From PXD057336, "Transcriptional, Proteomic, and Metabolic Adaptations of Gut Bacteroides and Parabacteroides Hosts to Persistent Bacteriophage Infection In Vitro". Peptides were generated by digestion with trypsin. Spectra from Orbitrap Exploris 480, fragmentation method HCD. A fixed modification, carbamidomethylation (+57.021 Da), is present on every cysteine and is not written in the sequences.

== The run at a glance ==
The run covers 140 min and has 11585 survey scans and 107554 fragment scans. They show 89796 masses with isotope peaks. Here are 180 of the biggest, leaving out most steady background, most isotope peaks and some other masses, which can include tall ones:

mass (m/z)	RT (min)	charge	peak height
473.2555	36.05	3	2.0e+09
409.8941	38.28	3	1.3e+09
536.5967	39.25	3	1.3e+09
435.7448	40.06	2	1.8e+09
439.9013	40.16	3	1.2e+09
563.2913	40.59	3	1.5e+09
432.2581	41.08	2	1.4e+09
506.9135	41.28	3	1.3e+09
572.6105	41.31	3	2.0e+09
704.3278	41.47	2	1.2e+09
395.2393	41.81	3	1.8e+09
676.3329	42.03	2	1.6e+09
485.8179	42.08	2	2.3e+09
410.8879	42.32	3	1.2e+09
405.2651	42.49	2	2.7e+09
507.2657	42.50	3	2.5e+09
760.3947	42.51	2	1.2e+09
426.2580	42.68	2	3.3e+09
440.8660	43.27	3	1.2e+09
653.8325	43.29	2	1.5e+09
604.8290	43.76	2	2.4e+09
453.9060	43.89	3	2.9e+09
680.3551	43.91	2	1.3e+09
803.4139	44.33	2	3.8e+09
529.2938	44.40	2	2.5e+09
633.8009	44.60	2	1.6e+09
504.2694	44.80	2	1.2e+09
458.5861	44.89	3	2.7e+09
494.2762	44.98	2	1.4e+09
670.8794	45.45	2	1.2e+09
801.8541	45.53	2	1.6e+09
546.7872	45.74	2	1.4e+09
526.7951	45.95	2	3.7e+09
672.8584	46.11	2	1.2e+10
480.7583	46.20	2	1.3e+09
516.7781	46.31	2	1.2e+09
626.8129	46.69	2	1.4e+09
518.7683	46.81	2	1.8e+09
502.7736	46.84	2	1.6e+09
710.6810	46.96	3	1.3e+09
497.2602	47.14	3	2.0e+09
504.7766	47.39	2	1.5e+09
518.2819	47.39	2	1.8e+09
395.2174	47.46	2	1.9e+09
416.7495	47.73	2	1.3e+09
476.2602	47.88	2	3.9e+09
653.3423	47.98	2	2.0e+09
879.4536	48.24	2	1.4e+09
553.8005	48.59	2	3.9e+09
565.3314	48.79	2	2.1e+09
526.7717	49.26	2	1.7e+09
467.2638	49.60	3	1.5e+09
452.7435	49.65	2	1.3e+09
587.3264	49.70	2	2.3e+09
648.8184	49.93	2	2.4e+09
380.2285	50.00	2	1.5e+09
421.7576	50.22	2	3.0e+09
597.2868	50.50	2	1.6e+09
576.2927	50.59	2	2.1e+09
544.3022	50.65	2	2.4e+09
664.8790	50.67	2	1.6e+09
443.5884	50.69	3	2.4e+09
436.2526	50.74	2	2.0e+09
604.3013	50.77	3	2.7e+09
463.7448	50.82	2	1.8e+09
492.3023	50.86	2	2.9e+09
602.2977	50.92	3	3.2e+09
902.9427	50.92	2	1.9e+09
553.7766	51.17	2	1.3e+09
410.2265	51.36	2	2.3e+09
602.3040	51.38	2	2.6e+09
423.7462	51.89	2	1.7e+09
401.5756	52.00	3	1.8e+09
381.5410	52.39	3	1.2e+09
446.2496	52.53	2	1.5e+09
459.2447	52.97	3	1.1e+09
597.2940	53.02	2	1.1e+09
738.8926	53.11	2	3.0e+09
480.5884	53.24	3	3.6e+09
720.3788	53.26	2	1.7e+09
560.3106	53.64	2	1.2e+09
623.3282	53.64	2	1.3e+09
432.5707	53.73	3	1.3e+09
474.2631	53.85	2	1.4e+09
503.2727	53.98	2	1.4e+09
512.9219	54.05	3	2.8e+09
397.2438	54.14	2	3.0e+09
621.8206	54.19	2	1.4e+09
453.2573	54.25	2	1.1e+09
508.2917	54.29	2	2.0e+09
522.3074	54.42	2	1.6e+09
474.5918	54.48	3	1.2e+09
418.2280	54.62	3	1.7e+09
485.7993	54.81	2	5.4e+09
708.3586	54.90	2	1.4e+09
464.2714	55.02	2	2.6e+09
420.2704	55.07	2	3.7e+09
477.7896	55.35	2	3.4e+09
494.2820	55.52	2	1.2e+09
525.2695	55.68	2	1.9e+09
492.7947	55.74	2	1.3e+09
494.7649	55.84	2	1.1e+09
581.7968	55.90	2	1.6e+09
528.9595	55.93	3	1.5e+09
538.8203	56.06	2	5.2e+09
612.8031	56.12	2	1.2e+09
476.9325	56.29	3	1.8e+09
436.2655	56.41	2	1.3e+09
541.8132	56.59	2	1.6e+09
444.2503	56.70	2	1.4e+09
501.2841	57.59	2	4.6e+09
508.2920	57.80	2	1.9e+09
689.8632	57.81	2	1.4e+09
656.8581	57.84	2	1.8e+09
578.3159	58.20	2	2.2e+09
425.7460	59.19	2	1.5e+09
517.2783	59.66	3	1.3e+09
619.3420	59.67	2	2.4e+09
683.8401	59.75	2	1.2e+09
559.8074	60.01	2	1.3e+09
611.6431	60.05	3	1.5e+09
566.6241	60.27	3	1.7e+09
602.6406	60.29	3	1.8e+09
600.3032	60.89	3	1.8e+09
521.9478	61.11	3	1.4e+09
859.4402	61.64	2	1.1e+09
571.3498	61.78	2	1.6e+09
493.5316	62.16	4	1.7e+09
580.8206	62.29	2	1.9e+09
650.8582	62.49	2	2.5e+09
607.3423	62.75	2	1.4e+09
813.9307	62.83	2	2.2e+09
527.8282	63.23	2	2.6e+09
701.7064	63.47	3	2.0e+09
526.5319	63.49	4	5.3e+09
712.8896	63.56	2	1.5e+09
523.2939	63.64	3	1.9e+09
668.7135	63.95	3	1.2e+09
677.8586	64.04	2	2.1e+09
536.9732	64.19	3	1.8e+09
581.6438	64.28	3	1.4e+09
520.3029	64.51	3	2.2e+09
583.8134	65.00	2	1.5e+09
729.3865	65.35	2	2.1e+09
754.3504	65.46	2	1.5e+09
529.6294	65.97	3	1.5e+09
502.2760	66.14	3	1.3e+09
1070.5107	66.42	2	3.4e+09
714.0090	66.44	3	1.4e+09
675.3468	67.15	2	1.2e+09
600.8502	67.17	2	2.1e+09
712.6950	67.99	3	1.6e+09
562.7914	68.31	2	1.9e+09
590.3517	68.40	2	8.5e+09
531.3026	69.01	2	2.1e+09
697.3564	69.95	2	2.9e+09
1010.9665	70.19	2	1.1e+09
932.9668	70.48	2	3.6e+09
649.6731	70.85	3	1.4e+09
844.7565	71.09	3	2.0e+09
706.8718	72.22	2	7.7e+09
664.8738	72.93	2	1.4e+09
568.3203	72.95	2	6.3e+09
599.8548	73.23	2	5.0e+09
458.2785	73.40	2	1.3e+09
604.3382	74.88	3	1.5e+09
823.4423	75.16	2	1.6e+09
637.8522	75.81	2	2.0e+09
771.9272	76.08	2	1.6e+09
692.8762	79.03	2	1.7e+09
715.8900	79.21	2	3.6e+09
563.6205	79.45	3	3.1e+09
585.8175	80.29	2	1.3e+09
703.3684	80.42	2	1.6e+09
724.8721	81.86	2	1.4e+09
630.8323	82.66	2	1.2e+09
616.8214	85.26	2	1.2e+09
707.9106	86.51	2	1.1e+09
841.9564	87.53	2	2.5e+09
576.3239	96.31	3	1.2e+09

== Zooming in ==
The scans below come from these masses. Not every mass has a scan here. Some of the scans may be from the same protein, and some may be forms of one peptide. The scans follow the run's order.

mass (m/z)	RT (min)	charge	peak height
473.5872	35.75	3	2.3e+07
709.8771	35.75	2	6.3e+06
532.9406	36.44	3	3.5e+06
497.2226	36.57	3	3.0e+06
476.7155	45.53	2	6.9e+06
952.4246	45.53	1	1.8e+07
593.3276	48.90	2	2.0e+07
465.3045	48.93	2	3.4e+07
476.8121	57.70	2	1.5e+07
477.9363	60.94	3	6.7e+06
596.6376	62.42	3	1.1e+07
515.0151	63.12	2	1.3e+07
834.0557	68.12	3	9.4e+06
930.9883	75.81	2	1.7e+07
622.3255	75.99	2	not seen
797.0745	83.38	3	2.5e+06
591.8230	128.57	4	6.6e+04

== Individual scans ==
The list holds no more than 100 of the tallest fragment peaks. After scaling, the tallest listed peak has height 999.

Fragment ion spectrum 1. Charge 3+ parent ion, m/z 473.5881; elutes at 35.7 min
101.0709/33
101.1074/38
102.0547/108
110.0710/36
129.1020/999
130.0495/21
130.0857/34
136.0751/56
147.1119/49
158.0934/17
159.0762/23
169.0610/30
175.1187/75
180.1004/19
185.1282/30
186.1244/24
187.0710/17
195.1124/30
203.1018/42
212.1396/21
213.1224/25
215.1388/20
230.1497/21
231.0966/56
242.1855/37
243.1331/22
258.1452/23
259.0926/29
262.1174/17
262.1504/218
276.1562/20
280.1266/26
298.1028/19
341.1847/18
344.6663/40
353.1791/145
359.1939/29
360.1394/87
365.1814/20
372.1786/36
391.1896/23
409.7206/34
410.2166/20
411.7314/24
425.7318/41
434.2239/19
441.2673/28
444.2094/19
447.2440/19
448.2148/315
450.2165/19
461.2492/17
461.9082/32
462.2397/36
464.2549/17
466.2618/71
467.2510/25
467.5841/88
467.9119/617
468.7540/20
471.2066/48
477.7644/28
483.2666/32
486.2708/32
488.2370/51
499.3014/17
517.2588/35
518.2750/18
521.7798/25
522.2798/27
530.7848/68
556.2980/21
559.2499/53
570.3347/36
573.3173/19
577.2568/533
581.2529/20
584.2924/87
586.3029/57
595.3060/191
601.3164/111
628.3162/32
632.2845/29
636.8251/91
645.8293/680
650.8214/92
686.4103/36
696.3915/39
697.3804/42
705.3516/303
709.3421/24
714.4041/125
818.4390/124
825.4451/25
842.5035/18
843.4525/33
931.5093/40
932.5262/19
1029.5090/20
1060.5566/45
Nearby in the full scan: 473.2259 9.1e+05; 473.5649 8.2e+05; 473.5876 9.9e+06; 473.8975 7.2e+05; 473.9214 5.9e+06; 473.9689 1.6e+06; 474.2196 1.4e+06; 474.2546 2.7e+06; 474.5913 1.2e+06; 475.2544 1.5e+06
Interpreted peaks: 175.1187 is y1 +R, 262.1504 is y2 +S, 391.1896 is y3 +E, 448.2148 is y4 +G, 577.2568 is y5 +E, 705.3516 is y6 +K, 353.1791 is y6++, 818.4390 is y7 +L, 409.7206 is y7++, 931.5093 is y8 +L, 466.2618 is y8++, 1060.5566 is y9 +E, 530.7848 is y9++, 595.3060 is y10++ +E, 645.8293 is y11++ +T, 230.1497 is b2 +KT, 359.1939 is b3 +E, 180.1004 is b3++, 488.2370 is b4 +E, 601.3164 is b5 +L, 714.4041 is b6 +L, 842.5035 is b7 +K, 486.2708 is b8++ +E, 158.0934 is y1-NH3, 559.2499 is y5-H2O, 280.1266 is y5-H2O++, 344.6663 is y6-NH3++, 521.7798 is y9-H2O++, 522.2798 is y9-NH3++, 586.3029 is y10-H2O++, 636.8251 is y11-H2O++, 212.1396 is b2-H2O, 213.1224 is b2-NH3, 341.1847 is b3-H2O, 471.2066 is b4-NH3, 584.2924 is b5-NH3, 696.3915 is b6-H2O, 697.3804 is b6-NH3, 477.7644 is b8-NH3++, 101.1074 is a1, 686.4103 is a6, 467.5841 is precursor-H2O+++, 467.9119 is precursor-NH3+++, 159.0762 is int(EG-CO), 169.0610 is int(EG-H2O), 187.0710 is int(EG), 203.1018 is int(TE-CO), 215.1388 is int(EL-CO), 231.0966 is int(TE), 242.1855 is int(LK), 243.1331 is int(EL), 258.1452 is int(KE), 259.0926 is int(EE), 360.1394 is int(TEE), 372.1786 is int(EEL), 444.2094 is int(KEGE), 102.0547 is imm E
Suggested sequence: KTEELLKEGESR
Confidence: confident
Not ruled out: -
Source protein: Putative CtpA-like serine protease (BILFYP9_01391, A0A6N2T4L4, Bacteroides intestinalis)

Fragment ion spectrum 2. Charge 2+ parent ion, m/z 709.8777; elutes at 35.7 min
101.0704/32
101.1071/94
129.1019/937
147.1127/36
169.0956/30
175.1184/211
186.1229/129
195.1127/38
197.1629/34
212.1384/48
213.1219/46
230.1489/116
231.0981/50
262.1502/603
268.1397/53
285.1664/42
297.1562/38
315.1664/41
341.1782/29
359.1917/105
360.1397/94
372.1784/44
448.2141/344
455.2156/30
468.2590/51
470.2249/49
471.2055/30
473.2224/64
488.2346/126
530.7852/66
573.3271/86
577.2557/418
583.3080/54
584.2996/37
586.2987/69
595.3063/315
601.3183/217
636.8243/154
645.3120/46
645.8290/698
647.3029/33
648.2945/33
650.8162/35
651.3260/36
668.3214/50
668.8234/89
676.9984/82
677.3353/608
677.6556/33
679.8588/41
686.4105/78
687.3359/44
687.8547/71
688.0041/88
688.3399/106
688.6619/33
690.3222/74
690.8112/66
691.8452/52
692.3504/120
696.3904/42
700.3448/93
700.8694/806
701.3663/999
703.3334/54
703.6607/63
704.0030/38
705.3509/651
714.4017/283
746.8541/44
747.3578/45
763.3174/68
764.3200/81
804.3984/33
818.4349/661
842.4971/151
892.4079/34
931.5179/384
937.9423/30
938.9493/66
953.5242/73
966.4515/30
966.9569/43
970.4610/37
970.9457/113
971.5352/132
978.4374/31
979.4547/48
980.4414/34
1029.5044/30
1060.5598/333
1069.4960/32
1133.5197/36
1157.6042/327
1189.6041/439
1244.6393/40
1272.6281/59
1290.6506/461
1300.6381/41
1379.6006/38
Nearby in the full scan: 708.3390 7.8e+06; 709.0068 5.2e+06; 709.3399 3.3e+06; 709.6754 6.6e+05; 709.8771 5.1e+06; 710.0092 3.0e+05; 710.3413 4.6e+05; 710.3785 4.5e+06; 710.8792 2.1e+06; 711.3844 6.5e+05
The same neutral mass as scan 1, in a different charge state and at about the same time. Recurring here: scan 1's y5, y6, y7, y8, y9, y9++, y10++ and y11++.
Interpreted peaks: 175.1184 is y1 +R, 262.1502 is y2 +S, 448.2141 is y4 +GE, 577.2557 is y5 +E, 705.3509 is y6 +K, 818.4349 is y7 +L, 931.5179 is y8 +L, 1060.5598 is y9 +E, 530.7852 is y9++, 1189.6041 is y10 +E, 595.3063 is y10++, 1290.6506 is y11 +T, 645.8290 is y11++, 230.1489 is b2 +KT, 359.1917 is b3 +E, 488.2346 is b4 +E, 601.3183 is b5 +L, 714.4017 is b6 +L, 842.4971 is b7 +K, 971.5352 is b8 +E, 1157.6042 is b10 +GE, 1244.6393 is b11 +S, 687.3359 is y6-H2O, 586.2987 is y10-H2O++, 636.8243 is y11-H2O++, 212.1384 is b2-H2O, 213.1219 is b2-NH3, 341.1782 is b3-H2O, 470.2249 is b4-H2O, 471.2055 is b4-NH3, 583.3080 is b5-H2O, 696.3904 is b6-H2O, 953.5242 is b8-H2O, 101.1071 is a1, 573.3271 is a5, 686.4105 is a6, 700.8694 is precursor-H2O++, 701.3663 is precursor-NH3++, 231.0981 is int(TE), 297.1562 is int(KEG-H2O), 315.1664 is int(KEG), 360.1397 is int(TEE), 372.1784 is int(EEL), 473.2224 is int(TEEL)
Suggested sequence: KTEELLKEGESR
Confidence: confident
Not ruled out: -
Source protein: Putative CtpA-like serine protease (BILFYP9_01391, A0A6N2T4L4, Bacteroides intestinalis)

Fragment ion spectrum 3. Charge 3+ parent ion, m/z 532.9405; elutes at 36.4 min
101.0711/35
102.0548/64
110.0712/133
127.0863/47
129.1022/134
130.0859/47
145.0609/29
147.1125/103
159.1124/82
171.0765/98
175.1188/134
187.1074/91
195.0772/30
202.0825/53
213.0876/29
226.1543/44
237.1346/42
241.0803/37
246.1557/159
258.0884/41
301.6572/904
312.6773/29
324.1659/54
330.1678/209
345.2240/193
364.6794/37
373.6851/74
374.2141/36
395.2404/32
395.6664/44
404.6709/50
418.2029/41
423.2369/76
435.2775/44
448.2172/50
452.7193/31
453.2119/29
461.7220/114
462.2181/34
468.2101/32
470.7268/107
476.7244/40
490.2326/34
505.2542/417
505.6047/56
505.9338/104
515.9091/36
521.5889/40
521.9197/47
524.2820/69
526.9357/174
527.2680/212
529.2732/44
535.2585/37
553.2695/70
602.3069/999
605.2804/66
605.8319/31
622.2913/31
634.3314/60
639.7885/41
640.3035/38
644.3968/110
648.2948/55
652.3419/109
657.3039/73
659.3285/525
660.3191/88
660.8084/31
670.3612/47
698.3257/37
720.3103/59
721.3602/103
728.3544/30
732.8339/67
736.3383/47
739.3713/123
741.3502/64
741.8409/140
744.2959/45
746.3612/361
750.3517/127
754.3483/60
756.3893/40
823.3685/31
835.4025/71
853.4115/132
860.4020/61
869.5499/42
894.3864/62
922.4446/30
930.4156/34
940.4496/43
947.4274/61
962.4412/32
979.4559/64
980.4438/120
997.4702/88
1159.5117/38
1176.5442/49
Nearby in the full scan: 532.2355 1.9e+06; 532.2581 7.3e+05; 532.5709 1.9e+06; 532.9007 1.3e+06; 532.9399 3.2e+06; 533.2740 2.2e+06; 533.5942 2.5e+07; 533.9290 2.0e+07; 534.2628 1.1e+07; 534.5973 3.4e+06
Interpreted peaks: nothing assigned
Suggested sequence: unidentified

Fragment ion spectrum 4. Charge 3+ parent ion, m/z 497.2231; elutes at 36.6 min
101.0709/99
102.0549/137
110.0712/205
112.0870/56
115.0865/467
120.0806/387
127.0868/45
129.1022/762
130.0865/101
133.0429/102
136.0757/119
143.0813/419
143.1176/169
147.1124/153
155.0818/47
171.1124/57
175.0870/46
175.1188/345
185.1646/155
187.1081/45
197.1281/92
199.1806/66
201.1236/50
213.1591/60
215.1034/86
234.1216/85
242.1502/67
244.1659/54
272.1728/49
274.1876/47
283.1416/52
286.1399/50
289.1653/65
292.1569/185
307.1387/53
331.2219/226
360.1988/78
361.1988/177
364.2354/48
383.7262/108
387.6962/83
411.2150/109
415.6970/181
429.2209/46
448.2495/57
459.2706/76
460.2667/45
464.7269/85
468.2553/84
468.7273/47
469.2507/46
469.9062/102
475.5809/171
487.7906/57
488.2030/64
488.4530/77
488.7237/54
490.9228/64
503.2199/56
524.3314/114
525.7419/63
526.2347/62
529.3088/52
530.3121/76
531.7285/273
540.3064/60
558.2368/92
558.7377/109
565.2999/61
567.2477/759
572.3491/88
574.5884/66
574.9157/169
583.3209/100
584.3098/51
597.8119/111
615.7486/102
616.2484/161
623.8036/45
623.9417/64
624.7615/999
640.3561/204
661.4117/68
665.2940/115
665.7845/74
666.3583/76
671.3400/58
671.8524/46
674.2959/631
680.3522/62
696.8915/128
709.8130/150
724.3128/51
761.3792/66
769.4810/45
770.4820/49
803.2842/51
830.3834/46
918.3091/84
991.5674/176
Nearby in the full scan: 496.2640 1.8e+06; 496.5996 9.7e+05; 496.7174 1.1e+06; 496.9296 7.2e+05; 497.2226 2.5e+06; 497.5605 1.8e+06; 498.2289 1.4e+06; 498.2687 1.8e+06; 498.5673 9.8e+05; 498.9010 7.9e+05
Interpreted peaks: nothing assigned
Suggested sequence: not identified

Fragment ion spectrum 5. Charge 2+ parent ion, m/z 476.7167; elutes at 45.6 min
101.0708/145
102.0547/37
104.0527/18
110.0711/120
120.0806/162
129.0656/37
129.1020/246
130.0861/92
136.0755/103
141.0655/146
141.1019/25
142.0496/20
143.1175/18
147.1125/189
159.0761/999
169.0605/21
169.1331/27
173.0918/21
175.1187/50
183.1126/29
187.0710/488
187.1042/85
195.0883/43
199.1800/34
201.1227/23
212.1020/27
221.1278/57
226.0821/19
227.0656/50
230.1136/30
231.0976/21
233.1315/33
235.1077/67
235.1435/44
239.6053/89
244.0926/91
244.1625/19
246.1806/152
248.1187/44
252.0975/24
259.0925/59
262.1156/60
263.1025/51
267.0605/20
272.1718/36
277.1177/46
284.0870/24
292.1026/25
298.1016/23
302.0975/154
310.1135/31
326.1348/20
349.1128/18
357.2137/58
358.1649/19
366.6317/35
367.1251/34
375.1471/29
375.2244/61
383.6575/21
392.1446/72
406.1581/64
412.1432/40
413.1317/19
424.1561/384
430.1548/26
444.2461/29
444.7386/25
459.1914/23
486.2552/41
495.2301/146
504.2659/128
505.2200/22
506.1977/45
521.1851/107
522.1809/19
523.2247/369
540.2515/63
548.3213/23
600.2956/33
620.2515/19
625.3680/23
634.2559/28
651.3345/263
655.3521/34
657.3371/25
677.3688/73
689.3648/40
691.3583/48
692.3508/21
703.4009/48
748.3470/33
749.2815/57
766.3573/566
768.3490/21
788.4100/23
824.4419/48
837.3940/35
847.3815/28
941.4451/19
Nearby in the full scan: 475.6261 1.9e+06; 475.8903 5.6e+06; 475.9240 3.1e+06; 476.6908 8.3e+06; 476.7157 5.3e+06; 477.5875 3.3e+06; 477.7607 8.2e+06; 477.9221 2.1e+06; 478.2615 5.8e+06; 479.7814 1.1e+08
Interpreted peaks: 147.1125 is y1 +K, 375.2244 is y3 +DI, 504.2659 is y4 +E, 651.3345 is y5 +F, 766.3573 is y6 +D, 187.0710 is b2 +GE, 302.0975 is b3 +D, 129.1020 is y1-H2O, 130.0861 is y1-NH3, 357.2137 is y3-H2O, 486.2552 is y4-H2O, 748.3470 is y6-H2O, 169.0605 is b2-H2O, 284.0870 is b3-H2O, 159.0761 is a2, 235.1077 is int(DF-CO), 263.1025 is int(DF), 277.1177 is int(FE), 392.1446 is int(EDF), 521.1851 is int(EDFE), 102.0547 is imm E, 120.0806 is imm F
Suggested sequence: GEDFEDIK
Confidence: confident
Not ruled out: -
Source protein: SusC homolog (BT_4404, Q89ZH3, Bacteroides thetaiotaomicron)

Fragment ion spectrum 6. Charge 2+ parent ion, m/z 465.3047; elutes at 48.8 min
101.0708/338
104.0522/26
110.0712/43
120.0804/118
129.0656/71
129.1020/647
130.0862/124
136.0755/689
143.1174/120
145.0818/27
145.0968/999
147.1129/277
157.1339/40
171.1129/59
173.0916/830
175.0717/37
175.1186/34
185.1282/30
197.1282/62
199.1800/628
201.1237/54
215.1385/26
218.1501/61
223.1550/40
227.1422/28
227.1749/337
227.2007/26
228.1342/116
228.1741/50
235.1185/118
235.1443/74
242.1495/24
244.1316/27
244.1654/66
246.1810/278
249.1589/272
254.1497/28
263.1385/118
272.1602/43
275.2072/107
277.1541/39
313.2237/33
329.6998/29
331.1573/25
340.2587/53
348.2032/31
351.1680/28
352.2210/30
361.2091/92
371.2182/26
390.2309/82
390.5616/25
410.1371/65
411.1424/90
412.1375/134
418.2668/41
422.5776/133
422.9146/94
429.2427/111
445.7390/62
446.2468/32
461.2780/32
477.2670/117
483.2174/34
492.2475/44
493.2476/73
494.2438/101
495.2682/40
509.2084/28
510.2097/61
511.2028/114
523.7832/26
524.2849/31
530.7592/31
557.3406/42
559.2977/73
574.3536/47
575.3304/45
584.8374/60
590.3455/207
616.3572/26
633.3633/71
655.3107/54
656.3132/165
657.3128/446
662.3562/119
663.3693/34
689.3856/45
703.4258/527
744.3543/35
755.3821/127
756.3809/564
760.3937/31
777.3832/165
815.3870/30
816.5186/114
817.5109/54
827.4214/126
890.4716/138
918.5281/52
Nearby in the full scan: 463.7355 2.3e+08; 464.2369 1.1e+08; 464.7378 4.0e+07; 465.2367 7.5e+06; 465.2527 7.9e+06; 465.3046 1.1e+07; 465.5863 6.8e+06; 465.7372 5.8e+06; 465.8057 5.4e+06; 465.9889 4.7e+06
Interpreted peaks: 147.1129 is y1 +K, 275.2072 is y2 +K, 390.2309 is y3 +D, 477.2670 is y4 +S, 590.3455 is y5 +I, 703.4258 is y6 +L, 352.2210 is y6++, 816.5186 is y7 +L, 227.1749 is b2 +LL, 340.2587 is b3 +L, 129.1020 is y1-H2O, 130.0862 is y1-NH3, 199.1800 is a2
Suggested sequence: LLLISDKK
Confidence: confident
Not ruled out: -
Source protein: Potassium/proton antiporter (DW712_12850, A0A414LAJ7, Bacteroides intestinalis)
Apparently also in the isolation window: TAVYMDVK (2+, m/z 463.74): 173.0916 is b2, 246.1810 is y2, 272.1602 is b3, 361.2091 is y3, 492.2475 is y4, 655.3107 is y5

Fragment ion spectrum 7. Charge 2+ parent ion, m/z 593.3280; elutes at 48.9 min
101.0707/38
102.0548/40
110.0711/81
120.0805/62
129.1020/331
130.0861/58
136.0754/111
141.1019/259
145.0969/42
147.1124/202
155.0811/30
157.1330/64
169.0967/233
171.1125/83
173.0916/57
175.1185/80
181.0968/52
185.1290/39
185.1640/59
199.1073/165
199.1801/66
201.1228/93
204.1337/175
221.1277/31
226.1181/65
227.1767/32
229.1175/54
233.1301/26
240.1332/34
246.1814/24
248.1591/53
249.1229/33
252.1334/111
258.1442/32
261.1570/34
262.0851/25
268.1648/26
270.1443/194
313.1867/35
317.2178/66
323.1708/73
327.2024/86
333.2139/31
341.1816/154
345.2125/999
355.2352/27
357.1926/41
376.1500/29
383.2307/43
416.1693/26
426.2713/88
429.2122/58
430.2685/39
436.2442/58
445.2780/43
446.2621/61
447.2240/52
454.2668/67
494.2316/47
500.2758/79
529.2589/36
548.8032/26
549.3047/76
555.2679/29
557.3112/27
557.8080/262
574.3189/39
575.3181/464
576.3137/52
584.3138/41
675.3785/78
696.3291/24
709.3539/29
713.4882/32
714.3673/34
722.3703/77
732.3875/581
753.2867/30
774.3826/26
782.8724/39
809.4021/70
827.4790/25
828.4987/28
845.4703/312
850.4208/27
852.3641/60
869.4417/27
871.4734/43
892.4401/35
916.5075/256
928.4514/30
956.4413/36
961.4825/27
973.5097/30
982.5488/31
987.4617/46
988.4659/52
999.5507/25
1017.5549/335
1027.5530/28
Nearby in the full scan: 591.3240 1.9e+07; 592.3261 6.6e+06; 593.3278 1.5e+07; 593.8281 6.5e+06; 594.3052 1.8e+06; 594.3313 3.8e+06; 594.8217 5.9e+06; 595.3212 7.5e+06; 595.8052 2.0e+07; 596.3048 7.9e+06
Interpreted peaks: 147.1124 is y1 +K, 204.1337 is y2 +G, 317.2178 is y3 +I, 445.2780 is y4 +Q, 574.3189 is y5 +E, 732.3875 is y7 +GT, 845.4703 is y8 +L, 916.5075 is y9 +A, 1017.5549 is y10 +T, 557.8080 is y11++ +P, 169.0967 is b2 +AP, 270.1443 is b3 +T, 341.1816 is b4 +A, 454.2668 is b5 +L, 869.4417 is b9, 129.1020 is y1-H2O, 130.0861 is y1-NH3, 999.5507 is y10-H2O, 500.2758 is y10-H2O++, 548.8032 is y11-H2O++, 252.1334 is b3-H2O, 323.1708 is b4-H2O, 141.1019 is a2, 313.1867 is a4, 426.2713 is a5, 145.0969 is int(TA-CO), 155.0811 is int(TA-H2O), 157.1330 is int(AL-CO), 171.1125 is int(LG), 173.0916 is int(TA), 181.0968 is int(PT-H2O), 185.1290 is int(AL), 199.1073 is int(PT), 383.2307 is int(PTAL), 101.0707 is imm Q, 102.0548 is imm E
Suggested sequence: APTALGTEQIGK
Confidence: confident
Not ruled out: -
Source protein: Multidrug export protein MepA (DWX27_18840, A0A3E4KYV5, Bacteroides intestinalis)

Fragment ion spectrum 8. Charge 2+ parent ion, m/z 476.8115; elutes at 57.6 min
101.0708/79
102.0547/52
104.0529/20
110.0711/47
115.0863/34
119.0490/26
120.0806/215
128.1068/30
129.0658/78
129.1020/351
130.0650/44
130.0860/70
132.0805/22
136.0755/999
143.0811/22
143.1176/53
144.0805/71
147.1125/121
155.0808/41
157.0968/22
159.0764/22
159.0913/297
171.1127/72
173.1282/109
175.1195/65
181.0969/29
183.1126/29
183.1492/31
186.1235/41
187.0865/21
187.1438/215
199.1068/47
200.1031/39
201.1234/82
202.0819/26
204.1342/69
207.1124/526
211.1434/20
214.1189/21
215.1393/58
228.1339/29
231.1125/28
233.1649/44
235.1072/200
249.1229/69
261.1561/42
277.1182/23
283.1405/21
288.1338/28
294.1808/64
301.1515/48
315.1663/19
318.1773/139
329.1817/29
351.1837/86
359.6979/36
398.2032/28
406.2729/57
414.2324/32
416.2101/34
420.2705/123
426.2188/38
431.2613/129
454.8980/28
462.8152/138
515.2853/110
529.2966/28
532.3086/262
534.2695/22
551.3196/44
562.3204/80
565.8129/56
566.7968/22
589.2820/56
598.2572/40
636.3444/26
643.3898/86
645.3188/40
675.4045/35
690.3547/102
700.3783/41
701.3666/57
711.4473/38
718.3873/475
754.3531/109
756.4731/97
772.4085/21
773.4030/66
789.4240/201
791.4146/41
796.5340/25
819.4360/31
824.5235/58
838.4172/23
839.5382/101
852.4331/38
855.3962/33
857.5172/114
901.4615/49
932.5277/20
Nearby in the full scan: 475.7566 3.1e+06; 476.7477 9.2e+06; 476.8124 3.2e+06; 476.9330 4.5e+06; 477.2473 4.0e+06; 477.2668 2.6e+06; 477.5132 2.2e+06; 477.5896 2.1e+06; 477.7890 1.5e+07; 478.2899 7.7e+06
Interpreted peaks: nothing assigned
Suggested sequence: not identified
Some peaks fit a peptide that may have been co-isolated: YAWTLNGK (2+, m/z 476.75): 147.1125 is y1, 204.1342 is y2, 235.1072 is b2, 318.1773 is y3, 431.2613 is y4, 532.3086 is y5, 718.3873 is y6, 789.4240 is y7

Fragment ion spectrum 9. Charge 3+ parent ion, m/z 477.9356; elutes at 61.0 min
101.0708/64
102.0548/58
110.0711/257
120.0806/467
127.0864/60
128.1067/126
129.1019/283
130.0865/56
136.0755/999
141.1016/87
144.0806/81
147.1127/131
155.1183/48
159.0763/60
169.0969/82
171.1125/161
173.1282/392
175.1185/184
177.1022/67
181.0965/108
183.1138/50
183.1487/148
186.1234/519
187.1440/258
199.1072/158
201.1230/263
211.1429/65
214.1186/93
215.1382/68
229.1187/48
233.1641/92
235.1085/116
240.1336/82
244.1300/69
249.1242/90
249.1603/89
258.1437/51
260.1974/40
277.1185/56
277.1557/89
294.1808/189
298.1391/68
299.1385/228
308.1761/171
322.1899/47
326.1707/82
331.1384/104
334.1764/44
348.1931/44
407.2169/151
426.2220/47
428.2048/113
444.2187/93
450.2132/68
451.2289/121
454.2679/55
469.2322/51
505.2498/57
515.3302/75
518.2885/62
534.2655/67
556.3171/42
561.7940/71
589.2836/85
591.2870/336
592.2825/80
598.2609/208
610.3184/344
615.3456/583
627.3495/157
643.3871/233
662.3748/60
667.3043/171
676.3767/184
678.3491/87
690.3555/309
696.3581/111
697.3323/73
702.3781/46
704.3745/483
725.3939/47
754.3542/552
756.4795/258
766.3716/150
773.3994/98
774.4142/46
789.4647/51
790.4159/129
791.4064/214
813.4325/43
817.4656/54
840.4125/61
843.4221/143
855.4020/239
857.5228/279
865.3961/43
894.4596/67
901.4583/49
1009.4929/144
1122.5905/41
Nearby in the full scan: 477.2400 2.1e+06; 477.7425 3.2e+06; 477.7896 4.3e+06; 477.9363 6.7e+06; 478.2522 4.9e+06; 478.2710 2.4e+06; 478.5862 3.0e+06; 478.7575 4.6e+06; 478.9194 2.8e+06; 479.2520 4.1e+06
Interpreted peaks: 147.1127 is y1 +K, 260.1974 is y2 +L, 518.2885 is y5 +NGS, 615.3456 is y6 +P, 308.1761 is y6++, 444.2187 is b4, 591.2870 is b5 +F, 704.3745 is b6 +L, 817.4656 is b7 +I, 129.1019 is y1-H2O, 130.0865 is y1-NH3, 676.3767 is a6, 789.4647 is a7, 102.0548 is imm E, 120.0806 is imm F
Suggested sequence: RGTEFLIPNGSLK
Confidence: confident
Not ruled out: -
Source protein: Potassium/proton antiporter (DW712_12850, A0A414LAJ7, Bacteroides intestinalis)
Apparently also in the isolation window: NVPLDKVTDFER (3+, m/z 478.25): 175.1185 is y1, 214.1186 is b2, 451.2289 is y3, 667.3043 is y5, 766.3716 is y6, 1009.4929 is y8

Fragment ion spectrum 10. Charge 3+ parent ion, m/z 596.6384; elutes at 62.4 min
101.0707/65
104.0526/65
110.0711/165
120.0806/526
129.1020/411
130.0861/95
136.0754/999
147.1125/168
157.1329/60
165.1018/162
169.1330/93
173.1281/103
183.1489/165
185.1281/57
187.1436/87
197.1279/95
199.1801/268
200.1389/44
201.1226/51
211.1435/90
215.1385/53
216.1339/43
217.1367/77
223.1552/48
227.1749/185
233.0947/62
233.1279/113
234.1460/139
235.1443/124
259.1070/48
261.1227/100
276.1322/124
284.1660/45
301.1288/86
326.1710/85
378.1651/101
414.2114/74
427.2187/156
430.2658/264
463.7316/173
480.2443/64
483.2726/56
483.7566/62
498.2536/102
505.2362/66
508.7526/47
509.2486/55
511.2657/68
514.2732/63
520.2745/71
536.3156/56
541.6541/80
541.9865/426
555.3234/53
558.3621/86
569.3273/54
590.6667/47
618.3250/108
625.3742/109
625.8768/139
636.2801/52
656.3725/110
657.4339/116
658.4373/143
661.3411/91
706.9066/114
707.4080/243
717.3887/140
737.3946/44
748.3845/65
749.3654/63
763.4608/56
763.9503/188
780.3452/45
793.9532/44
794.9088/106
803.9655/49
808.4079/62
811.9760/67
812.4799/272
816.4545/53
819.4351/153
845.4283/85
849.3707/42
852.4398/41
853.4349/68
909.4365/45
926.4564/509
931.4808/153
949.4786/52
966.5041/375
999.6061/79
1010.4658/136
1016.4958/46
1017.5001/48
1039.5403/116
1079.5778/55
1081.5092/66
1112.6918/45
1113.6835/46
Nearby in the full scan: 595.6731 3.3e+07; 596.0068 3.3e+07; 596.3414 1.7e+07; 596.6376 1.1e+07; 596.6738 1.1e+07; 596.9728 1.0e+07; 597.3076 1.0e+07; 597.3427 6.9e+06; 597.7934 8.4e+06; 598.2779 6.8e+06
Interpreted peaks: nothing assigned
Suggested sequence: unknown
Some peaks fit a peptide that may have been co-isolated: VYDVVISDGAR (2+, m/z 597.31): 378.1651 is b3, 505.2362 is y5, 618.3250 is y6, 717.3887 is y7, 816.4545 is y8, 931.4808 is y9

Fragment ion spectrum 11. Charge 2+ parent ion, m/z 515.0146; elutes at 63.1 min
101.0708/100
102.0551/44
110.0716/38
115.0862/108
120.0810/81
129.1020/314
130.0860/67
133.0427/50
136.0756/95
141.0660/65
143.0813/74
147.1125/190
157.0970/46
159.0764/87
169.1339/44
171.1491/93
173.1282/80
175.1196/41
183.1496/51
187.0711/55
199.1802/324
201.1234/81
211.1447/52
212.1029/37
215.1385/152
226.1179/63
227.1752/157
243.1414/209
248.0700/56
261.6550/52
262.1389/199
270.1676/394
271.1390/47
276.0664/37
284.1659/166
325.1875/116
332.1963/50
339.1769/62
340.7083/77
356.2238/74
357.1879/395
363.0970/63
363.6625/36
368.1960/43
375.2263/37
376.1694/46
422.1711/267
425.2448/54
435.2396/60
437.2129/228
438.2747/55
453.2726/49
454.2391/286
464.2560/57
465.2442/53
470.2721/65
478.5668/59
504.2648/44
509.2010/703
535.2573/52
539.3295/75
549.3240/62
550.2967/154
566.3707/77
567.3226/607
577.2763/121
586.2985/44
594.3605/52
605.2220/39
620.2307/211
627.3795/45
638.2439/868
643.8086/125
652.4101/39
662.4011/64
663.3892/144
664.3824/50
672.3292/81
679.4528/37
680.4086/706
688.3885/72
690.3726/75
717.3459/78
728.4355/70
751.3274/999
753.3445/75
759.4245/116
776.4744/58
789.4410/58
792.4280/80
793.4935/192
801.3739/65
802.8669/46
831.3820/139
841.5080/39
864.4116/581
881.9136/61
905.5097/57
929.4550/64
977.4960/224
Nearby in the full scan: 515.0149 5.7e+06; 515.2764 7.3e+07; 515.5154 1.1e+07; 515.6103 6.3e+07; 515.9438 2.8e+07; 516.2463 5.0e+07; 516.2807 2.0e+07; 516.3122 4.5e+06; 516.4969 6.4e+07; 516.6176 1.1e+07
Interpreted peaks: nothing assigned
Suggested sequence: none found
Some peaks fit a peptide that may have been co-isolated: NKNPLIILESCDK (3+, m/z 515.27): 147.1125 is y1, 262.1389 is y2, 357.1879 is b3, 422.1711 is y3, 454.2391 is b4, 509.2010 is y4, 567.3226 is b5, 638.2439 is y5, 680.4086 is b6, 751.3274 is y6, 793.4935 is b7, 864.4116 is y7, 977.4960 is y8

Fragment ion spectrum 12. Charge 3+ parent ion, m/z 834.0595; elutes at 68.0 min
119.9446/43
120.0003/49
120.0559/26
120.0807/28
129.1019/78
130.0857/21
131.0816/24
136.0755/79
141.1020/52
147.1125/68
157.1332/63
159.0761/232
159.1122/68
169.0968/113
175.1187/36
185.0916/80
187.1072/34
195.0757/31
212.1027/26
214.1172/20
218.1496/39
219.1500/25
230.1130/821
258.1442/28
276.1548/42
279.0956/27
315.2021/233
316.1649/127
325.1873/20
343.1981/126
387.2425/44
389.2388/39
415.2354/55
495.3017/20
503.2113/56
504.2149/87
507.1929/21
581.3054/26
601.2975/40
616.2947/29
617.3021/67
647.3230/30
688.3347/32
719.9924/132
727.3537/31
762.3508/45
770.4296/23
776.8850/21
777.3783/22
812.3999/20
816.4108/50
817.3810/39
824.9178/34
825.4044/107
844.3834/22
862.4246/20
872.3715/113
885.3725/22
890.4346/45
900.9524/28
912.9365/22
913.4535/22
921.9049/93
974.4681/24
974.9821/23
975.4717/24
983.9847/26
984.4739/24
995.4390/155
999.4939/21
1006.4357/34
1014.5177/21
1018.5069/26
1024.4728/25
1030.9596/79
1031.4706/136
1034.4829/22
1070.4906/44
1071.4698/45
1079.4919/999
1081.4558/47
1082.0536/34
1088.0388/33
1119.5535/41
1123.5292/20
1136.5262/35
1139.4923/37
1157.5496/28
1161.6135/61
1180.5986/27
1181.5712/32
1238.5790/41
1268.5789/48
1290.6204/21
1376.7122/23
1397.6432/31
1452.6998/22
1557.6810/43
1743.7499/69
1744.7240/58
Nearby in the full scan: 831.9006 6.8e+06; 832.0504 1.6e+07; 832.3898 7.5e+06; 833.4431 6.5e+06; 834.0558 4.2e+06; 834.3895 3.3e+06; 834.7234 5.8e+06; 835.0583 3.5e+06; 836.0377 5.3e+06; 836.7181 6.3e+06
Interpreted peaks: 147.1125 is y1 +K, 276.1548 is y2 +E, 389.2388 is y3 +L, 647.3230 is y5 +EE, 762.3508 is y6 +D, 1018.5069 is y8 +QK, 1181.5712 is y9 +Y, 1397.6432 is y11 +ES, 1557.6810 is y12 +C, 1743.7499 is y14 +GE, 872.3715 is y14++, 921.9049 is y15++ +V, 995.4390 is y16++ +F, 1030.9596 is y17++ +A, 1079.4919 is y18++ +P, 159.0761 is b2 +TG, 230.1130 is b3 +A, 343.1981 is b4 +I, 129.1019 is y1-H2O, 130.0857 is y1-NH3, 258.1442 is y2-H2O, 212.1027 is b3-H2O, 325.1873 is b4-H2O, 131.0816 is a2, 315.2021 is a4, 141.1020 is int(PA-CO), 169.0968 is int(PA), 316.1649 is int(PAF), 415.2354 is int(PAFV), 601.2975 is int(PAFVGE), 120.0807 is imm F, 136.0755 is imm Y
Suggested sequence: TGAIPAFVGECESYQKDEELEK
Confidence: confident
Not ruled out: -
Source protein: Uncharacterized protein (EAJ06_08625, A0A4Q5HH19, Bacteroides intestinalis)

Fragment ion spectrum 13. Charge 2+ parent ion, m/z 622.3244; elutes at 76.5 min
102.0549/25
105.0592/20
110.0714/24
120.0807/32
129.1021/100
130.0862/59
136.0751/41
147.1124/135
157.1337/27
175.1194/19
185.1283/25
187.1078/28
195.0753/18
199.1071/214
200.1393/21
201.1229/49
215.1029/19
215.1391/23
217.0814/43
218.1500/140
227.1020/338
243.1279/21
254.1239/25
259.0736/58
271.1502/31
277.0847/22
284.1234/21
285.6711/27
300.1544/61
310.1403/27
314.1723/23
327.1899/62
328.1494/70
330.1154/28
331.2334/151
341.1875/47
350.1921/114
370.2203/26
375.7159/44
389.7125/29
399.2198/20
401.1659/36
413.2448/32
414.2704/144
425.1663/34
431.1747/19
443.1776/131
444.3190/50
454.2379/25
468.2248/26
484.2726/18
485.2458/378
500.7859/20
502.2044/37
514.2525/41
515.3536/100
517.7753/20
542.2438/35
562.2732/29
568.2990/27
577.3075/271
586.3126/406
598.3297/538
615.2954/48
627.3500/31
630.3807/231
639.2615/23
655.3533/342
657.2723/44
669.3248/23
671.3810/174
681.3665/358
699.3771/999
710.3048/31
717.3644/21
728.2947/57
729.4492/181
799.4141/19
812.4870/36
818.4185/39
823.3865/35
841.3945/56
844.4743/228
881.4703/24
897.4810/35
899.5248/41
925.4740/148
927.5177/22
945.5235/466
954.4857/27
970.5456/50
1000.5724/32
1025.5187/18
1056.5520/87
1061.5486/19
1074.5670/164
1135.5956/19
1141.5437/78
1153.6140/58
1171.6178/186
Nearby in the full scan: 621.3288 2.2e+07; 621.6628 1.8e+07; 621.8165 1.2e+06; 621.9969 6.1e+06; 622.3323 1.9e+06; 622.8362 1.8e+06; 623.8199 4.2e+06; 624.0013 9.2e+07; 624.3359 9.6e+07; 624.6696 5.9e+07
Interpreted peaks: nothing assigned
Suggested sequence: no confident match

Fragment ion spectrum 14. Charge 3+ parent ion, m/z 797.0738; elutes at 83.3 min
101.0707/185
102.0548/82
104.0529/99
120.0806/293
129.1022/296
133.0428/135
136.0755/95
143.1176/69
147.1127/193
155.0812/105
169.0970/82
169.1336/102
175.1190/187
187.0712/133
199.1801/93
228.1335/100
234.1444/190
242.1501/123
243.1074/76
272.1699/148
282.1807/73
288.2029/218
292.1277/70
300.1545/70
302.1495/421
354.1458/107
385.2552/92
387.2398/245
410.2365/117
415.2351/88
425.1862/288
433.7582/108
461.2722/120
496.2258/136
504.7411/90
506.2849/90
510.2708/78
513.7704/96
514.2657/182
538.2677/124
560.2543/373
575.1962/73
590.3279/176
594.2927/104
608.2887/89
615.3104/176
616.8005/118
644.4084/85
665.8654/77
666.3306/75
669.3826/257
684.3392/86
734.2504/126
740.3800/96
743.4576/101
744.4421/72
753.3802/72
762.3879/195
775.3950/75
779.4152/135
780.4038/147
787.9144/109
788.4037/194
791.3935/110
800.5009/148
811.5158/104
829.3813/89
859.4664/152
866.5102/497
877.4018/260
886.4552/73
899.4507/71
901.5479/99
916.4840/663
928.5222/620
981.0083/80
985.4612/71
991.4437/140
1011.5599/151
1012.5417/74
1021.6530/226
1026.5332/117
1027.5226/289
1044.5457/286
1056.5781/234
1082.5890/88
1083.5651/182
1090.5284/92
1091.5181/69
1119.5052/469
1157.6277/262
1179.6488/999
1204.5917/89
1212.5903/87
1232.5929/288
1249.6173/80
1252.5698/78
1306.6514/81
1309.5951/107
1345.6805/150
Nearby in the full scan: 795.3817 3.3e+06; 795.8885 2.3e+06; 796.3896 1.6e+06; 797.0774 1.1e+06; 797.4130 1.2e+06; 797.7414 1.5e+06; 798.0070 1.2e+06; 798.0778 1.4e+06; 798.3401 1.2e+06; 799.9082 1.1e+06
Interpreted peaks: 147.1127 is y1 +K, 234.1444 is y2 +S, 461.2722 is y4 +NL, 859.4664 is y8, 916.4840 is y9 +G, 1044.5457 is y10 +Q, 1157.6277 is y11 +L, 514.2657 is b4, 615.3104 is b5 +T, 762.3879 is b6 +F, 877.4018 is b7 +D, 991.4437 is b8 +N, 496.2258 is b8++, 1119.5052 is b9 +Q, 560.2543 is b9++, 1232.5929 is b10 +L, 616.8005 is b10++, 1345.6805 is b11 +L, 129.1022 is y1-H2O, 899.4507 is y9-NH3, 1026.5332 is y10-H2O, 1027.5226 is y10-NH3, 513.7704 is y10-H2O++, 608.2887 is b10-NH3++, 1091.5181 is a9, 1204.5917 is a10, 791.3935 is precursor-NH3+++, 243.1074 is int(QGG), 101.0707 is imm Q, 102.0548 is imm E, 120.0806 is imm F
Suggested sequence: DRELTFDNQLLQGGNNLNLSK
Confidence: confident
Not ruled out: -
Source protein: Putative CtpA-like serine protease (BILFYP9_01391, A0A6N2T4L4, Bacteroides intestinalis)
Apparently also in the isolation window: GPFIPAPSNPILSQR (2+, m/z 797.44): 155.0812 is b2, 175.1190 is y1, 302.1495 is b3, 415.2351 is b4, 1011.5599 is y9, 1082.5890 is y10, 1179.6488 is y11

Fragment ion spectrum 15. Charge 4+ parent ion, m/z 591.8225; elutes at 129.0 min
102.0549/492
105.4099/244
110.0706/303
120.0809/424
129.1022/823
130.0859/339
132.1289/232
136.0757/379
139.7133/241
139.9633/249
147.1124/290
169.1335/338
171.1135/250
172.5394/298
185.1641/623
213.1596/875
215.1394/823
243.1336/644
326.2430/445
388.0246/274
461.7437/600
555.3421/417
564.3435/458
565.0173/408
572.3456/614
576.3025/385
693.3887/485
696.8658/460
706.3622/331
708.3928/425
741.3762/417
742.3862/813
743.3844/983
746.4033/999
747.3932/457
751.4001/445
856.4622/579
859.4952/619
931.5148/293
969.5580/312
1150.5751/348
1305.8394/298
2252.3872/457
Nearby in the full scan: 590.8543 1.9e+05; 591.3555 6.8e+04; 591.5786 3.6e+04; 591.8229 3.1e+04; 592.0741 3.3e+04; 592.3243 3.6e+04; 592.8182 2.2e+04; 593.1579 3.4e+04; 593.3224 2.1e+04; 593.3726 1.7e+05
Interpreted peaks: nothing assigned
Suggested sequence: unidentified

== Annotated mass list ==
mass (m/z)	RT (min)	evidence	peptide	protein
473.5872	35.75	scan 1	KTEELLKEGESR	Putative CtpA-like serine protease (A0A6N2T4L4)
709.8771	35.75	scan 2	KTEELLKEGESR	Putative CtpA-like serine protease (A0A6N2T4L4)
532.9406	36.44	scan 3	no label	-
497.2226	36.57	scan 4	no label	-
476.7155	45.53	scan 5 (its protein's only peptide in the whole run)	GEDFEDIK	SusC homolog (Q89ZH3) (rests on one peptide)
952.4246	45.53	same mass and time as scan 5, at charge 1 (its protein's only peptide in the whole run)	GEDFEDIK	SusC homolog (Q89ZH3) (rests on one peptide)
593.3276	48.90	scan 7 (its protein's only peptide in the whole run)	APTALGTEQIGK	Multidrug export protein MepA (A0A3E4KYV5) (rests on one peptide)
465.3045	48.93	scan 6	LLLISDKK	Potassium/proton antiporter (A0A414LAJ7)
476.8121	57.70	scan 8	no label	-
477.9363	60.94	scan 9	RGTEFLIPNGSLK	Potassium/proton antiporter (A0A414LAJ7)
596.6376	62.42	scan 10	no label	-
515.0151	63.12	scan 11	no label	-
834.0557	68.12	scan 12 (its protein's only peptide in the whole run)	TGAIPAFVGECESYQKDEELEK	Uncharacterized protein (A0A4Q5HH19) (rests on one peptide)
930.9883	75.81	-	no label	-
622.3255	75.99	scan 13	no label	-
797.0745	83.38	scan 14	DRELTFDNQLLQGGNNLNLSK	Putative CtpA-like serine protease (A0A6N2T4L4)
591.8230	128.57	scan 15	no label	-

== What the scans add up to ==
- Scans 1, 2 and 14: 2 peptides of Putative CtpA-like serine protease (BILFYP9_01391, A0A6N2T4L4, Bacteroides intestinalis). These scans cover residues 147-158 and 284-304 of its 447 residues.
- Scans 6 and 9: 2 peptides of Potassium/proton antiporter (DW712_12850, A0A414LAJ7, Bacteroides intestinalis). These scans cover residues 455-467 and 474-481 of its 484 residues.